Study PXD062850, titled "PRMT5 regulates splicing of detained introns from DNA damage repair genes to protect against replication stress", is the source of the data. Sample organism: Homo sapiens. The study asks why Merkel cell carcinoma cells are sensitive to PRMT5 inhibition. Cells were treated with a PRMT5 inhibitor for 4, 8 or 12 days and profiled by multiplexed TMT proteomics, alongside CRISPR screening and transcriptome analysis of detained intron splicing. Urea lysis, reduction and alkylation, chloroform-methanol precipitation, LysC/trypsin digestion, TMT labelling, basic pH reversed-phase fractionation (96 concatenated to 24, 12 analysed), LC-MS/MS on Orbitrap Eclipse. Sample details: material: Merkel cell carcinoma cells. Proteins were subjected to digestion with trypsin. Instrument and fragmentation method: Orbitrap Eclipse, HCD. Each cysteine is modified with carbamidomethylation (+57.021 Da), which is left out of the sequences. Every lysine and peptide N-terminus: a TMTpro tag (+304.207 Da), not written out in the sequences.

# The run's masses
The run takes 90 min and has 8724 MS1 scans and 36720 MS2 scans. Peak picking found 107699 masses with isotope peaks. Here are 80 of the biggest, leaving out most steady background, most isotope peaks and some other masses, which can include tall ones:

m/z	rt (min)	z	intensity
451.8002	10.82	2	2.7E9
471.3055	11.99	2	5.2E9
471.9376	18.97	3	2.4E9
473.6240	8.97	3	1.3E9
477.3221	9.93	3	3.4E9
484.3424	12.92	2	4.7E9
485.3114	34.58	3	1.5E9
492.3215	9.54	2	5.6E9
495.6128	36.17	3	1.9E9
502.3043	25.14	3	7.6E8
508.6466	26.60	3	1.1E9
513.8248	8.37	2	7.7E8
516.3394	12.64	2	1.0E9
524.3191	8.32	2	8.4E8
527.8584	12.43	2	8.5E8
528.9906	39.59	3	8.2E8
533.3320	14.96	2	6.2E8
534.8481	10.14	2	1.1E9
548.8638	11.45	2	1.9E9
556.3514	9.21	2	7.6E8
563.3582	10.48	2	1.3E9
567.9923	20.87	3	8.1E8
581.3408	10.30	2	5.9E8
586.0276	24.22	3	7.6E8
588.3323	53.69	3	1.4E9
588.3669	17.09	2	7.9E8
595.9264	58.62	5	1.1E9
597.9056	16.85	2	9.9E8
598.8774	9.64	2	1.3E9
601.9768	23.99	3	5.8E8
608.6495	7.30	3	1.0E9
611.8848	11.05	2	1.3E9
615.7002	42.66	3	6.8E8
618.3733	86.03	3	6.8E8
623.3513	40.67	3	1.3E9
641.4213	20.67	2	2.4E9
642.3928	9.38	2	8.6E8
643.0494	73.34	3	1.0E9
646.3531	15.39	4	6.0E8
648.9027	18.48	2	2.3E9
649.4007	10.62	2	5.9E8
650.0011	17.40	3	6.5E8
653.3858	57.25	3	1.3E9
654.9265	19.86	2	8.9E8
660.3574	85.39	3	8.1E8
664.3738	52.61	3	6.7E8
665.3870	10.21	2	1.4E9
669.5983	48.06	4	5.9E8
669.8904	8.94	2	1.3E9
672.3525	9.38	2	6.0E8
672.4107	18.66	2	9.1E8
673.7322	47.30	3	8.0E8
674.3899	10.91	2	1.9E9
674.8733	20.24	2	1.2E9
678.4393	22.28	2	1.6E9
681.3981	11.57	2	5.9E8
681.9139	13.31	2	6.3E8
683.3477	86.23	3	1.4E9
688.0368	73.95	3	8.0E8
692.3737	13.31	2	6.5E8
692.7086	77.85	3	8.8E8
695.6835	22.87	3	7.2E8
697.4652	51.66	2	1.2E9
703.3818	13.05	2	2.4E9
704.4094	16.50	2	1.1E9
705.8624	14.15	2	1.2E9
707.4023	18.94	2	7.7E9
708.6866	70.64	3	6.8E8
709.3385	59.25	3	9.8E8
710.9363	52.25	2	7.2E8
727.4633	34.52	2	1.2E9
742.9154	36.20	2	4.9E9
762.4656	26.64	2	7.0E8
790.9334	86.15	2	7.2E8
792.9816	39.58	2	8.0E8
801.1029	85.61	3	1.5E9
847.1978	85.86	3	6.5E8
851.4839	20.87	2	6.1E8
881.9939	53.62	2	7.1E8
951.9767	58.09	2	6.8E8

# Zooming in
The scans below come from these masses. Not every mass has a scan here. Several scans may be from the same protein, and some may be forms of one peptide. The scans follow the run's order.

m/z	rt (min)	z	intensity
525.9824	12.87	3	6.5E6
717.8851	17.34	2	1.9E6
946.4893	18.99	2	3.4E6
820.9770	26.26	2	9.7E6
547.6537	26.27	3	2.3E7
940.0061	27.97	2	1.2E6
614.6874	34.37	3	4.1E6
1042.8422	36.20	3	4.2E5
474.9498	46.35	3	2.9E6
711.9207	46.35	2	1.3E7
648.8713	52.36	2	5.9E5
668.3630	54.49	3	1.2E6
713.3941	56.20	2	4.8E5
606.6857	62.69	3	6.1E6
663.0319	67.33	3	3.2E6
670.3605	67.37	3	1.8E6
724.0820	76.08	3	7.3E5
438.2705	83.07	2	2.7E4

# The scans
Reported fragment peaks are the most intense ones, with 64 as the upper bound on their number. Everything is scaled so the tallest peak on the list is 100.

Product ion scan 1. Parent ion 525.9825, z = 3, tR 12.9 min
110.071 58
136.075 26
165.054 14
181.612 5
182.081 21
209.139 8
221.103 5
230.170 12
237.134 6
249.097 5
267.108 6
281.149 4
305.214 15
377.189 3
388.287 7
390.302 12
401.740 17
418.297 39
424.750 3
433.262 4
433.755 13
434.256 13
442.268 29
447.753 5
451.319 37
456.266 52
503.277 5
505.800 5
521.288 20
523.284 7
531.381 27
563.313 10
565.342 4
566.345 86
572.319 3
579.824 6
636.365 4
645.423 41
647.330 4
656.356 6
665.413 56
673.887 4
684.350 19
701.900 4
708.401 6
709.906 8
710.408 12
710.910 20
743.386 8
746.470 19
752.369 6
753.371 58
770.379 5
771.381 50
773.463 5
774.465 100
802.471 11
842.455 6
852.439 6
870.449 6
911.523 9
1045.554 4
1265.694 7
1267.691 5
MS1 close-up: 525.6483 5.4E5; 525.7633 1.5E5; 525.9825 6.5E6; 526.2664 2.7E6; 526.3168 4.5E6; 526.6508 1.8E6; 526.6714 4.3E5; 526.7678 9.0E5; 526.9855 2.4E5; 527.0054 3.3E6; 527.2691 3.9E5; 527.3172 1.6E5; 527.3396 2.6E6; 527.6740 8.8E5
Annotation:
451.319,y1
566.345,y2
665.413,y3
802.471,y4
401.740,y4^2
1045.554,y6
523.284,y6^2
579.824,y7^2
418.297,b1
531.381,b2
645.423,b3
774.465,b4
911.523,b5
456.266,b5^2
505.800,b6^2
563.313,b7^2
447.753,b5-NH3^2
390.302,a1
746.470,a4
209.139,HV-CO internal
237.134,HV internal
249.097,EH-H2O internal
267.108,EH internal
110.071,Imm-H
305.214,cleaved tag
Interpretation: IINEHVDK
Confidence: firm, 99%
Competing matches: none close
Source protein: Isoform 5 of Synaptotagmin-like protein 2 (SYTL2, Q9HCH5-7)

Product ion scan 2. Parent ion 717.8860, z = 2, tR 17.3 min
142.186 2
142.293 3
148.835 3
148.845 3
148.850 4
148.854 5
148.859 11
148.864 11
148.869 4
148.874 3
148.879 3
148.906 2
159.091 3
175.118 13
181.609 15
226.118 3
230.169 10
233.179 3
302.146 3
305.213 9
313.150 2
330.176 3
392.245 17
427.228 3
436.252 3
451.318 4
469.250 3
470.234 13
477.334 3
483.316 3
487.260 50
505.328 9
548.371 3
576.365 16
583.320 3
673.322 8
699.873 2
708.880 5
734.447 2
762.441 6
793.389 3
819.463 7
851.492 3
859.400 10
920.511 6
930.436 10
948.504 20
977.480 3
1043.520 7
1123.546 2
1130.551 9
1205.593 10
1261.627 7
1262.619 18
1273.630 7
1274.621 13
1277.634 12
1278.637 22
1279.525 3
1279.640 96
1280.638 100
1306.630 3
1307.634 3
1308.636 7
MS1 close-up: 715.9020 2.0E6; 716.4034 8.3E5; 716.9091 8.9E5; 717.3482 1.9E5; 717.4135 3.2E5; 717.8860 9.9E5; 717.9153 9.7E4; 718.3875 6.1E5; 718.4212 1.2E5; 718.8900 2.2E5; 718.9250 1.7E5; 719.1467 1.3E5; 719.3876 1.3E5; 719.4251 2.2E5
Annotation:
175.118,y1
487.260,y5
673.322,y7
859.400,y8
930.436,y9
1043.520,y10
392.245,b1
505.328,b2
576.365,b3
762.441,b4
819.463,b5
948.504,b6
302.146,y3-NH3
469.250,y5-H2O
470.234,y5-NH3
477.334,a2
548.371,a3
734.447,a4
920.511,a6
708.880,prec-H2O^2
226.118,PAG internal
313.150,PAGS internal
159.091,Imm-W
305.213,cleaved tag
Interpretation: SLAWGEPAGSR
Confidence: firm, 99%
Competing matches: none close
Source protein: von Willebrand factor A domain-containing protein 5B2 (VWA5B2, Q8N398)

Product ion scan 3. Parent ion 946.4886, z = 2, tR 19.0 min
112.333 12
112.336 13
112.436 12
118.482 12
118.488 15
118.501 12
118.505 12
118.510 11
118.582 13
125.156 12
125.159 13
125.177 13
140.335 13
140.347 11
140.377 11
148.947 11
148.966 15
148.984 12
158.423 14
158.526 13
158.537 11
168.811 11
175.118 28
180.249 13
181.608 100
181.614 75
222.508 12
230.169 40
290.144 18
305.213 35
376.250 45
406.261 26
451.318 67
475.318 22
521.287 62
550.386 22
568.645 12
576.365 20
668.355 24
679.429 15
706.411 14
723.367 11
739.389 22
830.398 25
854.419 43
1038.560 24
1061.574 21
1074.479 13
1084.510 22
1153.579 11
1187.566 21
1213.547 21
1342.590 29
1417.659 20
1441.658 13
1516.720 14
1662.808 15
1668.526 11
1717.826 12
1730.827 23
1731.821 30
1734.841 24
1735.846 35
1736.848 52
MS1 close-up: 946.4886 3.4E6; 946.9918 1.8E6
Annotation:
451.318,y1
550.386,y2
679.429,y3
1038.560,y6
1153.579,y7
406.261,b1
521.287,b2
668.355,b3
739.389,b4
854.419,b5
1084.510,b7
1213.547,b8
1342.590,b9
1441.658,b10
305.213,cleaved tag
Interpretation: TDFADTEEEVK
Confidence: firm, 99%
Competing matches: none close
Source protein: Isoform 5 of Synaptotagmin-like protein 2 (SYTL2, Q9HCH5-7)

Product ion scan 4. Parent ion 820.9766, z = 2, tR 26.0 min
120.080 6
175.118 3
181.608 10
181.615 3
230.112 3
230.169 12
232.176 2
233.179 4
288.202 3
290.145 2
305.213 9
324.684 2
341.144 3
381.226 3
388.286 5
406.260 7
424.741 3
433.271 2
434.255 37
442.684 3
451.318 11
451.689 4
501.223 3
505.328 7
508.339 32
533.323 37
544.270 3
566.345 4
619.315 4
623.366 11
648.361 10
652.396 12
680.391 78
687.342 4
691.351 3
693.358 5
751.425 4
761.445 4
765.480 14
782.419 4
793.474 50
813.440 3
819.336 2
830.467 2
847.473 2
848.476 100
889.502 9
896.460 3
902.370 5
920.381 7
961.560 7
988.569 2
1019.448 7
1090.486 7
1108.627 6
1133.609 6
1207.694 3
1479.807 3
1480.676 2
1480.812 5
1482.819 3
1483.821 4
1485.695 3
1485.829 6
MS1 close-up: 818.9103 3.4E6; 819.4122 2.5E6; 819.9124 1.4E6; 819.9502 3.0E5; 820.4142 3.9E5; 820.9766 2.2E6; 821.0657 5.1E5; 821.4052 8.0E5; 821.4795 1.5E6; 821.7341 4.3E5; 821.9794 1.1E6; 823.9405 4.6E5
Annotation:
451.318,y1
508.339,y2
623.366,y3
751.425,y4
848.476,y5
424.741,y5^2
961.560,y6
1108.627,y7
1207.694,y8
434.255,b1
533.323,b2
680.391,b3
793.474,b4
1133.609,b7
830.467,y5-H2O
406.260,a1
505.328,a2
652.396,a3
765.480,a4
341.144,PQD internal
120.080,Imm-F
305.213,cleaved tag
Interpretation: EVFIPQDGK
Confidence: firm, 99%
Competing matches: none close
Source protein: Cysteine--tRNA ligase, cytoplasmic (CARS1, P49589)

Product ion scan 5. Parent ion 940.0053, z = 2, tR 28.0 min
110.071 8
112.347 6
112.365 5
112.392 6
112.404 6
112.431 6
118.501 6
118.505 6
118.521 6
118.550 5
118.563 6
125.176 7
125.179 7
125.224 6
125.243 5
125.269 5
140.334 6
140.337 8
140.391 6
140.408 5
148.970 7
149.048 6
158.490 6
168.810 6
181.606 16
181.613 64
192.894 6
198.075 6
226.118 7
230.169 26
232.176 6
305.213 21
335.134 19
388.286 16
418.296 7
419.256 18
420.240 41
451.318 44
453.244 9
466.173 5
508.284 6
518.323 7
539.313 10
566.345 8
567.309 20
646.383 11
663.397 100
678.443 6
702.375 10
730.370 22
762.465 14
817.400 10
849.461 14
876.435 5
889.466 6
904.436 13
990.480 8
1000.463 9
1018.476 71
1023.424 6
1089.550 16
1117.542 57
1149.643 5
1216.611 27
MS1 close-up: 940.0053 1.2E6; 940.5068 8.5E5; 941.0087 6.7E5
Annotation:
451.318,y1
566.345,y2
663.397,y3
762.465,y4
1149.643,y8
420.240,b1
567.309,b2
730.370,b3
817.400,b4
904.436,b5
1018.476,b6
1117.542,b7
1216.611,b8
1000.463,b6-H2O
539.313,a2
702.375,a3
876.435,a5
990.480,a6
1089.550,a7
305.213,cleaved tag
Interpretation: DFYSSNVVPDK
Confidence: firm, 99%
Competing matches: none close
Source protein: Isoform 5 of Synaptotagmin-like protein 2 (SYTL2, Q9HCH5-7) (or a close relative)

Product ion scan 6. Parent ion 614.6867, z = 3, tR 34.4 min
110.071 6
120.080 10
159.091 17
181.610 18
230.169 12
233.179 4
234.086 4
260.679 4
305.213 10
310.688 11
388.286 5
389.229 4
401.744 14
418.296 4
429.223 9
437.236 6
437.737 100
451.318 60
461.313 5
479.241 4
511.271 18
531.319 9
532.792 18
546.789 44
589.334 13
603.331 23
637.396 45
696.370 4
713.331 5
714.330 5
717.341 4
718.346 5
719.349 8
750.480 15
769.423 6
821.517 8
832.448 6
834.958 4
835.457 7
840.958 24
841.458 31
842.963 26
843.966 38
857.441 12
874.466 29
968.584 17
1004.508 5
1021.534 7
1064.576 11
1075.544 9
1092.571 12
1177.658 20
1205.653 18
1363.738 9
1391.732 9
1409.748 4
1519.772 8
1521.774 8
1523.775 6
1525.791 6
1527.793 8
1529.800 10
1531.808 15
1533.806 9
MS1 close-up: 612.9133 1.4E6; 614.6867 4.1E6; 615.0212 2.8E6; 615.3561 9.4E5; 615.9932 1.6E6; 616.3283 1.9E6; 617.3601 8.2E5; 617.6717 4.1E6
Annotation:
451.318,y1
637.396,y2
750.480,y3
821.517,y4
968.584,y5
461.313,b1
874.466,b5
437.737,b5^2
1021.534,b6
511.271,b6^2
1092.571,b7
546.789,b7^2
1205.653,b8
603.331,b8^2
1391.732,b9
696.370,b9^2
310.688,y2-NH3^2
1363.738,y9-H2O
531.319,b2-NH3
857.441,b5-NH3
429.223,b5-NH3^2
1004.508,b6-NH3
1075.544,b7-NH3
1064.576,a7
1177.658,a8
120.080,Imm-F
159.091,Imm-W
305.213,cleaved tag
Interpretation: RSPNDFALWK
Confidence: firm, 99%
Competing matches: none close
Source protein: Cysteine--tRNA ligase, cytoplasmic (CARS1, P49589)

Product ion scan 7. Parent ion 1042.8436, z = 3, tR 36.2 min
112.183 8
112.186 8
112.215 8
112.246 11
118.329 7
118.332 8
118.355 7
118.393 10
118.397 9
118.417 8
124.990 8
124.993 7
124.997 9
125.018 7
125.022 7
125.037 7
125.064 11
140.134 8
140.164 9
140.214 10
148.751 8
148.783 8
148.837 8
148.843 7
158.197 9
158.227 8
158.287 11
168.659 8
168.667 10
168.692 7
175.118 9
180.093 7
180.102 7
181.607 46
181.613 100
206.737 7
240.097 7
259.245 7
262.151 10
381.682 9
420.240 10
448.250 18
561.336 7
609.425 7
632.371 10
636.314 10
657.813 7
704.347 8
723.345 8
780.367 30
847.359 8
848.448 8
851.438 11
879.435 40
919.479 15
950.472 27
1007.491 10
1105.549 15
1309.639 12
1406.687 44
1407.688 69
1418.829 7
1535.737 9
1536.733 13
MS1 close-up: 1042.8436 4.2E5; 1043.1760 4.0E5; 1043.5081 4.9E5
Annotation:
175.118,y1
262.151,y2
448.250,y4
561.336,y5
632.371,y6
848.448,y8
919.479,y9
1105.549,y11
1309.639,y13
1406.687,y14
1535.737,y15
420.240,b1
636.314,b3
723.345,b4
780.367,b5
879.435,b6
950.472,b7
1007.491,b8
851.438,a6
1407.688,y14 isotope
1536.733,y15 isotope
Interpretation: DSESGVAGGQGTLQEPGFGEASEAISVSR
Confidence: firm, 99%
Competing matches: none close
Source protein: Isoform 5 of Synaptotagmin-like protein 2 (SYTL2, Q9HCH5-7) (or a close relative)

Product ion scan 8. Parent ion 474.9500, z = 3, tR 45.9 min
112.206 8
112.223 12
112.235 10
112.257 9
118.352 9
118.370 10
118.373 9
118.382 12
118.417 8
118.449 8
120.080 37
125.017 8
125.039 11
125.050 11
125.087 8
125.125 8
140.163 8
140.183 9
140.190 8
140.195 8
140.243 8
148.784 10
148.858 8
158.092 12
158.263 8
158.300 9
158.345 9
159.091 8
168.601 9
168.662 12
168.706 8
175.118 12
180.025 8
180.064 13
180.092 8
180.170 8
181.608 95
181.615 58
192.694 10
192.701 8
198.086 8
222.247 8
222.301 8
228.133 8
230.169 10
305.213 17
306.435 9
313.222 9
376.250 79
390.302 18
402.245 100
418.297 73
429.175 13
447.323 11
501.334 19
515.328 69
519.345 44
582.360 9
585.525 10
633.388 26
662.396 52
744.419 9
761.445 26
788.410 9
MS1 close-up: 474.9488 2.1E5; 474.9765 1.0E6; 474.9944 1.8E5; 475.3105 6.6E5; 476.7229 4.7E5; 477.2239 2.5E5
Annotation:
175.118,y1
402.245,y4
515.328,y5
662.396,y6
418.297,b1
519.345,b2
633.388,b3
761.445,b4
158.092,y1-NH3
501.334,b2-H2O
744.419,b4-NH3
390.302,a1
228.133,LGG internal
120.080,Imm-F
305.213,cleaved tag
Interpretation: LTNQFLGGLR
Confidence: firm, 99%
Competing matches: none close
Source protein: Isoform 5 of Synaptotagmin-like protein 2 (SYTL2, Q9HCH5-7) (or a close relative)

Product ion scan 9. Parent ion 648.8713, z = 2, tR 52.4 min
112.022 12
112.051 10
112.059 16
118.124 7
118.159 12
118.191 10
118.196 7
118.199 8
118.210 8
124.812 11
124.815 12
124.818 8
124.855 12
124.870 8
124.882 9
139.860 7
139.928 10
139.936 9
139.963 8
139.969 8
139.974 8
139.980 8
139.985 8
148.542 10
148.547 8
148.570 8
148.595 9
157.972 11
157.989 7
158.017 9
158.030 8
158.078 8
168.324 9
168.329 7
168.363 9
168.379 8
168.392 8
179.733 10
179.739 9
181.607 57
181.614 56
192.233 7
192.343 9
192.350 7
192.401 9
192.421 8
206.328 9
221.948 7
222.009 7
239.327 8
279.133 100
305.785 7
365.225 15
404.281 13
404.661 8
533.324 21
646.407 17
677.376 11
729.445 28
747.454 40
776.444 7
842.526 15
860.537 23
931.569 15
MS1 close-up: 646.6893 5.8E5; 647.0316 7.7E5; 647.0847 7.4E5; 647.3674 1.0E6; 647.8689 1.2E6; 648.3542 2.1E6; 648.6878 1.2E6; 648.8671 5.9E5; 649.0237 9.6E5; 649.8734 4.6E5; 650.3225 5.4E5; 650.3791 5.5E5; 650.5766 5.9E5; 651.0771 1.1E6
Annotation:
279.133,y2
404.281,b1
533.324,b2
646.407,b3
747.454,b4
860.537,b5
931.569,b6
729.445,b4-H2O
842.526,b5-H2O
Interpretation: VELTLASPY
Confidence: firm, 99%
Competing matches: none close
Source protein: Isoform 5 of Synaptotagmin-like protein 2 (SYTL2, Q9HCH5-7) (or a close relative)

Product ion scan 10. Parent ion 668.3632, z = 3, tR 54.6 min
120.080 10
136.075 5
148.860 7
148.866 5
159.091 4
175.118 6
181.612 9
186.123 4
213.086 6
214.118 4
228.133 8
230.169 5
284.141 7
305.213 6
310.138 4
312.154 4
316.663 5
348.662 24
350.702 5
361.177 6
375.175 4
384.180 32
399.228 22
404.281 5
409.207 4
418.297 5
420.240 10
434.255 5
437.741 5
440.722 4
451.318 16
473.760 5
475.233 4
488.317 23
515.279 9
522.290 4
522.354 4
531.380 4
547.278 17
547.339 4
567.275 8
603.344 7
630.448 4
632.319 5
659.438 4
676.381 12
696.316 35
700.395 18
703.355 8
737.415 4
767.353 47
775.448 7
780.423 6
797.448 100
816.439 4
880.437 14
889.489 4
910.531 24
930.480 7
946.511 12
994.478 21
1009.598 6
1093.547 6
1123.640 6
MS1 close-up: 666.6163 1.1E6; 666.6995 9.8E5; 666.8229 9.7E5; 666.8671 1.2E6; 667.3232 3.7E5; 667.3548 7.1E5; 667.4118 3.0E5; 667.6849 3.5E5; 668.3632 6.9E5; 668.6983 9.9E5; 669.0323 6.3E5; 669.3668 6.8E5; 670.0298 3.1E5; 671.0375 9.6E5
Annotation:
175.118,y1
488.317,y4
603.344,y5
700.395,y6
350.702,y6^2
797.448,y7
399.228,y7^2
910.531,y8
1009.598,y9
1123.640,y10
420.240,b1
567.275,b2
696.316,b3
767.353,b4
880.437,b5
994.478,b6
1093.547,b7
186.123,y3-H2O^2
780.423,y7-NH3
632.319,b3-CH4SO
703.355,b4-CH4SO
816.439,b5-CH4SO
930.480,b6-CH4SO
213.086,PD internal
214.118,NV internal
228.133,LN internal
310.138,PPD internal
312.154,PDV internal
409.207,PPDV internal
522.290,PPDVL internal
305.213,cleaved tag
Interpretation: DM(+15.99)EALNVLPPDVLTR
Confidence: firm, 99%
Competing matches: none close
Source protein: Cysteine--tRNA ligase, cytoplasmic (CARS1, P49589)

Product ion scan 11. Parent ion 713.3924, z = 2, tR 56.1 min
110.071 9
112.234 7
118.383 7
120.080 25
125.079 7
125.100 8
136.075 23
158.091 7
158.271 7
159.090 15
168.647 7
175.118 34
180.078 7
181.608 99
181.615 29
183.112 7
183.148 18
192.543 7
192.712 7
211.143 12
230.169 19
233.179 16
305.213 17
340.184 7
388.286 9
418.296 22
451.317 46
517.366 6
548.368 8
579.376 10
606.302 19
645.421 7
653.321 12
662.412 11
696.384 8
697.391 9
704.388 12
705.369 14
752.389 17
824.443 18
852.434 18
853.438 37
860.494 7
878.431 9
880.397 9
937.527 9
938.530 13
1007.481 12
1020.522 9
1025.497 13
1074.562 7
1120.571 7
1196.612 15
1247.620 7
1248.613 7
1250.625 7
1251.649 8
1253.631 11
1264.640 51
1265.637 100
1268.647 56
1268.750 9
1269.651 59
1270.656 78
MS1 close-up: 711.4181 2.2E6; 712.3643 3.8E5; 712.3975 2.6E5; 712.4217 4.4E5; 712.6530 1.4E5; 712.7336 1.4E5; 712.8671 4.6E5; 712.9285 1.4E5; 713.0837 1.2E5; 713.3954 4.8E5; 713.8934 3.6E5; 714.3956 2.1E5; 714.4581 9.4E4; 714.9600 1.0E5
Annotation:
175.118,y1
860.494,y7
1020.522,y8
653.321,b3
752.389,b4
1025.497,b6
158.091,y1-NH3
1007.481,b6-H2O
1120.571,b7-H2O
704.388,prec-H2O^2
159.090,Imm-W
305.213,cleaved tag
Interpretation: TCSVWSLLR
Confidence: good, 90%
Competing matches: none close
Source protein: Phosphatidylinositol-3,5-bisphosphate 3-phosphatase MTMR3 (MTMR3, Q13615)

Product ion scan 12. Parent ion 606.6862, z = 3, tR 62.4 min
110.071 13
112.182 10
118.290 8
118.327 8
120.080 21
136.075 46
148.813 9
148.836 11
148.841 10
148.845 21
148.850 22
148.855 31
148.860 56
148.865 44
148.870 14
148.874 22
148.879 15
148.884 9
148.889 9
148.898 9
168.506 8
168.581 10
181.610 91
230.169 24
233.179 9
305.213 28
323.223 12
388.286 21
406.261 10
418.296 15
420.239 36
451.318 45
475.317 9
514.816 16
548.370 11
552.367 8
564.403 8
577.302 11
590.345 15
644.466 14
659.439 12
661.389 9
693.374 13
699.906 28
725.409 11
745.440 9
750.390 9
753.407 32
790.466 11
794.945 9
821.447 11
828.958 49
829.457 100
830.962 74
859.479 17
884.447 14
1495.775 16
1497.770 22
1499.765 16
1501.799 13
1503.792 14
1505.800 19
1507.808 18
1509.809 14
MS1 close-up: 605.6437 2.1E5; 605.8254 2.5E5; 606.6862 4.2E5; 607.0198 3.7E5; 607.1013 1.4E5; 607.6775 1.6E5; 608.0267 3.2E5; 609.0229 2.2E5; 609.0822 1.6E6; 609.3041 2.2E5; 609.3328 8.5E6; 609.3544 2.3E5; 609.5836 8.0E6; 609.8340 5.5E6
Annotation:
451.318,y1
552.367,y2
514.816,y6^2
699.906,y9^2
420.239,b1
305.213,cleaved tag
Interpretation: DLQEVIELTK with a sodium ion in place of a proton (+21.982 Da); the site is not settled
Confidence: tentative, 40%
Competing matches: none close
Source protein: Survival of motor neuron-related-splicing factor 30 (SMNDC1, O75940), if the peptide is right

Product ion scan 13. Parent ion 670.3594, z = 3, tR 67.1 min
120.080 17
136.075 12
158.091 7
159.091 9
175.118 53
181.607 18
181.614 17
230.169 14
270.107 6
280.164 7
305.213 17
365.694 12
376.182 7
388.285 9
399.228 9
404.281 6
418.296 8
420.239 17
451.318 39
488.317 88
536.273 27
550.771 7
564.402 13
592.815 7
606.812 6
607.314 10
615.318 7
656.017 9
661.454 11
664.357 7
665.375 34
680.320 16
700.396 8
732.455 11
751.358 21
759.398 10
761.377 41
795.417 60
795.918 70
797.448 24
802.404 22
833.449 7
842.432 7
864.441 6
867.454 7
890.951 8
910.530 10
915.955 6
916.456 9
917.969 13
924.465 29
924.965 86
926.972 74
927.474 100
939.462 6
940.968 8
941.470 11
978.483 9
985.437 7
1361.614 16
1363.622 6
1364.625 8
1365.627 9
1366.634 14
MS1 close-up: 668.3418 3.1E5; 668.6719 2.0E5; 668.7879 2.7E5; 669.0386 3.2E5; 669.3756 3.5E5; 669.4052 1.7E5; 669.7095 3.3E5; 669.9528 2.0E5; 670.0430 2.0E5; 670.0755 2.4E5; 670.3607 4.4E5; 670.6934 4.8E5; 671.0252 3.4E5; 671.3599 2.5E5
Annotation: no ion series assigned
Interpretation: unknown

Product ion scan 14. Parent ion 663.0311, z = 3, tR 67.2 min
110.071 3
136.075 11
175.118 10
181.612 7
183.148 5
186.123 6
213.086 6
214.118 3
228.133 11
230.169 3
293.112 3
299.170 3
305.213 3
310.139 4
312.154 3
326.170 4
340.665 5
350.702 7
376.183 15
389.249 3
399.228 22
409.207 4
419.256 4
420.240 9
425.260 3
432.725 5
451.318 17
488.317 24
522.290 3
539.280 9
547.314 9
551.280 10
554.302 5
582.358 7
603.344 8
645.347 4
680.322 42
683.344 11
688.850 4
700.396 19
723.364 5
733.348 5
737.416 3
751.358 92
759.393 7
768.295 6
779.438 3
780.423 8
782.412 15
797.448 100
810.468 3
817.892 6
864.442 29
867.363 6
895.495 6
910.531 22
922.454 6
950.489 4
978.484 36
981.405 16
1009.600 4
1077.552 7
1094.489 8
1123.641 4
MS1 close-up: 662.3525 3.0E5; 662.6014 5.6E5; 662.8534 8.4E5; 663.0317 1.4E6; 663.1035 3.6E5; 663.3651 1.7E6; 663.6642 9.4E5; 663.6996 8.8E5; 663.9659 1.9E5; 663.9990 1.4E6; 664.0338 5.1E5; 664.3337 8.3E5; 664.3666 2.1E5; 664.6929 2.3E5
Against scan 10, this peptide measures about 16.00 Da lighter. Recurring here: that scan's y5, y6, y6^2, y7, y7^2, y8, y9 and y10. Moved by the same mass: that scan's b2 to 551.280, b3 to 680.322, b4 to 751.358, b5 to 864.442, b6 to 978.484.
Annotation:
175.118,y1
389.249,y3
488.317,y4
603.344,y5
700.396,y6
350.702,y6^2
797.448,y7
399.228,y7^2
910.531,y8
1009.600,y9
1123.641,y10
420.240,b1
551.280,b2
680.322,b3
751.358,b4
864.442,b5
978.484,b6
1077.552,b7
186.123,y3-H2O^2
779.438,y7-H2O
780.423,y7-NH3
733.348,b4-H2O
723.364,a4
950.489,a6
213.086,PD internal
214.118,NV internal
228.133,LN internal
299.170,ALN internal
310.139,PPD internal
312.154,PDV internal
409.207,PPDV internal
522.290,PPDVL internal
305.213,cleaved tag
Interpretation: DMEALNVLPPDVLTR
Confidence: firm, 99%
Competing matches: none close
Source protein: Cysteine--tRNA ligase, cytoplasmic (CARS1, P49589)

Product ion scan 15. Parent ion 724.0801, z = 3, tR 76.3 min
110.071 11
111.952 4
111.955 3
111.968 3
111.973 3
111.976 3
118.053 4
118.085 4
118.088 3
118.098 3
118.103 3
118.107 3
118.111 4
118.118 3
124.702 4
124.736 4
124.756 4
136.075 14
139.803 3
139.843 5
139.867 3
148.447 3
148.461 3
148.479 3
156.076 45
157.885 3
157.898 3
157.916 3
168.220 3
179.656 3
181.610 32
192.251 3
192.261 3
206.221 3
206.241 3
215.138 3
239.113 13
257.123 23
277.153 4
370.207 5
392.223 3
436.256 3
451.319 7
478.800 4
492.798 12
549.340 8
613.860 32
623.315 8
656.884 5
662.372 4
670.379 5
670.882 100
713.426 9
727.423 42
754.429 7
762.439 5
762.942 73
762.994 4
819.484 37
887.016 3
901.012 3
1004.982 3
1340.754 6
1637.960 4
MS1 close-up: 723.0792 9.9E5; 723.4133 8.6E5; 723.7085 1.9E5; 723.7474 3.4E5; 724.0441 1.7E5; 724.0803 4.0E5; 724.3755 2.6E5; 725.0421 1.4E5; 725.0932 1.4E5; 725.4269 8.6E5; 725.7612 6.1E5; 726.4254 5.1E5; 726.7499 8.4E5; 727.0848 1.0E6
Annotation:
156.076,y1
257.123,y2
370.207,y3
436.256,b5^2
492.798,b6^2
549.340,b7^2
613.860,b8^2
1340.754,b9
670.882,b9^2
727.423,b10^2
762.942,b11^2
1637.960,b12
819.484,b12^2
901.012,b13^2
239.113,y2-H2O
392.223,b4-NH3^2
662.372,b9-NH3^2
754.429,b11-NH3^2
215.138,LT internal
277.153,LY internal
110.071,Imm-H
136.075,Imm-Y
Interpretation: RPNQALLENIALYLTH
Confidence: firm, 99%
Competing matches: none close
Source protein: Cysteine--tRNA ligase, cytoplasmic (CARS1, P49589)

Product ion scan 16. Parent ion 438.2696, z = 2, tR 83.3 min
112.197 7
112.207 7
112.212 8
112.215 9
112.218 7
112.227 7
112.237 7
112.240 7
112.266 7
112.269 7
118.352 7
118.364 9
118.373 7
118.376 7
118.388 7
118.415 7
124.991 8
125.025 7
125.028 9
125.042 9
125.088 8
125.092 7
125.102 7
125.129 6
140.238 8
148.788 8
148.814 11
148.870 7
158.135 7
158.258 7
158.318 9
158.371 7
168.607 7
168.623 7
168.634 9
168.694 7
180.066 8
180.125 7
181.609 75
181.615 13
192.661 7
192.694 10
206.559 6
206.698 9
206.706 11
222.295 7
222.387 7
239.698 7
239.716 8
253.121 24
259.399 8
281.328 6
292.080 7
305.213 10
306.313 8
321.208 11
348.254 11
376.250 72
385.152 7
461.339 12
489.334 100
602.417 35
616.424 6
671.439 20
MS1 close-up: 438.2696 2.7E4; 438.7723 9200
Annotation: no ion series assigned
Interpretation: no confident match

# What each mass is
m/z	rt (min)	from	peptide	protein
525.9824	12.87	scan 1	IINEHVDK	SYTL2
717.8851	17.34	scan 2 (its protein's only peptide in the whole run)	SLAWGEPAGSR	VWA5B2 (rests on one peptide)
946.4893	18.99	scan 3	TDFADTEEEVK	SYTL2
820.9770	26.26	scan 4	EVFIPQDGK	CARS1
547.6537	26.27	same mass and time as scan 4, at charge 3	EVFIPQDGK	CARS1
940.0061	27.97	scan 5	DFYSSNVVPDK	SYTL2 (or a close relative)
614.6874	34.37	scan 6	RSPNDFALWK	CARS1
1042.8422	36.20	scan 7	DSESGVAGGQGTLQEPGFGEASEAISVSR	SYTL2 (or a close relative)
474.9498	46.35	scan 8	LTNQFLGGLR	SYTL2 (or a close relative)
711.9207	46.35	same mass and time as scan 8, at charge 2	LTNQFLGGLR	SYTL2 (or a close relative)
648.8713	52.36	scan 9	VELTLASPY	SYTL2 (or a close relative)
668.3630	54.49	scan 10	DM(+15.99)EALNVLPPDVLTR	CARS1
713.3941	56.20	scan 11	TCSVWSLLR	MTMR3
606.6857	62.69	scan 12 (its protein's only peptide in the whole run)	DLQEVIELTK, carrying a sodium ion in place of a proton (+21.982 Da) at an undetermined site (only a guess)	SMNDC1, if the peptide is right (rests on one peptide)
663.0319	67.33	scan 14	DMEALNVLPPDVLTR	CARS1
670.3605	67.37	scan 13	unassigned	-
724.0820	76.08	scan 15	RPNQALLENIALYLTH	CARS1
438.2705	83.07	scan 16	unassigned	-

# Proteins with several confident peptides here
- Scans 1, 3, 5, 7, 8 and 9: 6 peptides of Isoform 5 of Synaptotagmin-like protein 2 (SYTL2, Q9HCH5-7). These scans cover residues 208-218, 223-230, 465-475, 719-747, 767-775 and 1194-1203 of its 1256 residues. 4 of the peptides could also come from a close relative.
- Scans 4, 6, 10, 14 and 15: 4 peptides of Cysteine--tRNA ligase, cytoplasmic (CARS1, P49589). These scans cover residues 40-48, 226-240, 315-324 and 538-553 of its 748 residues.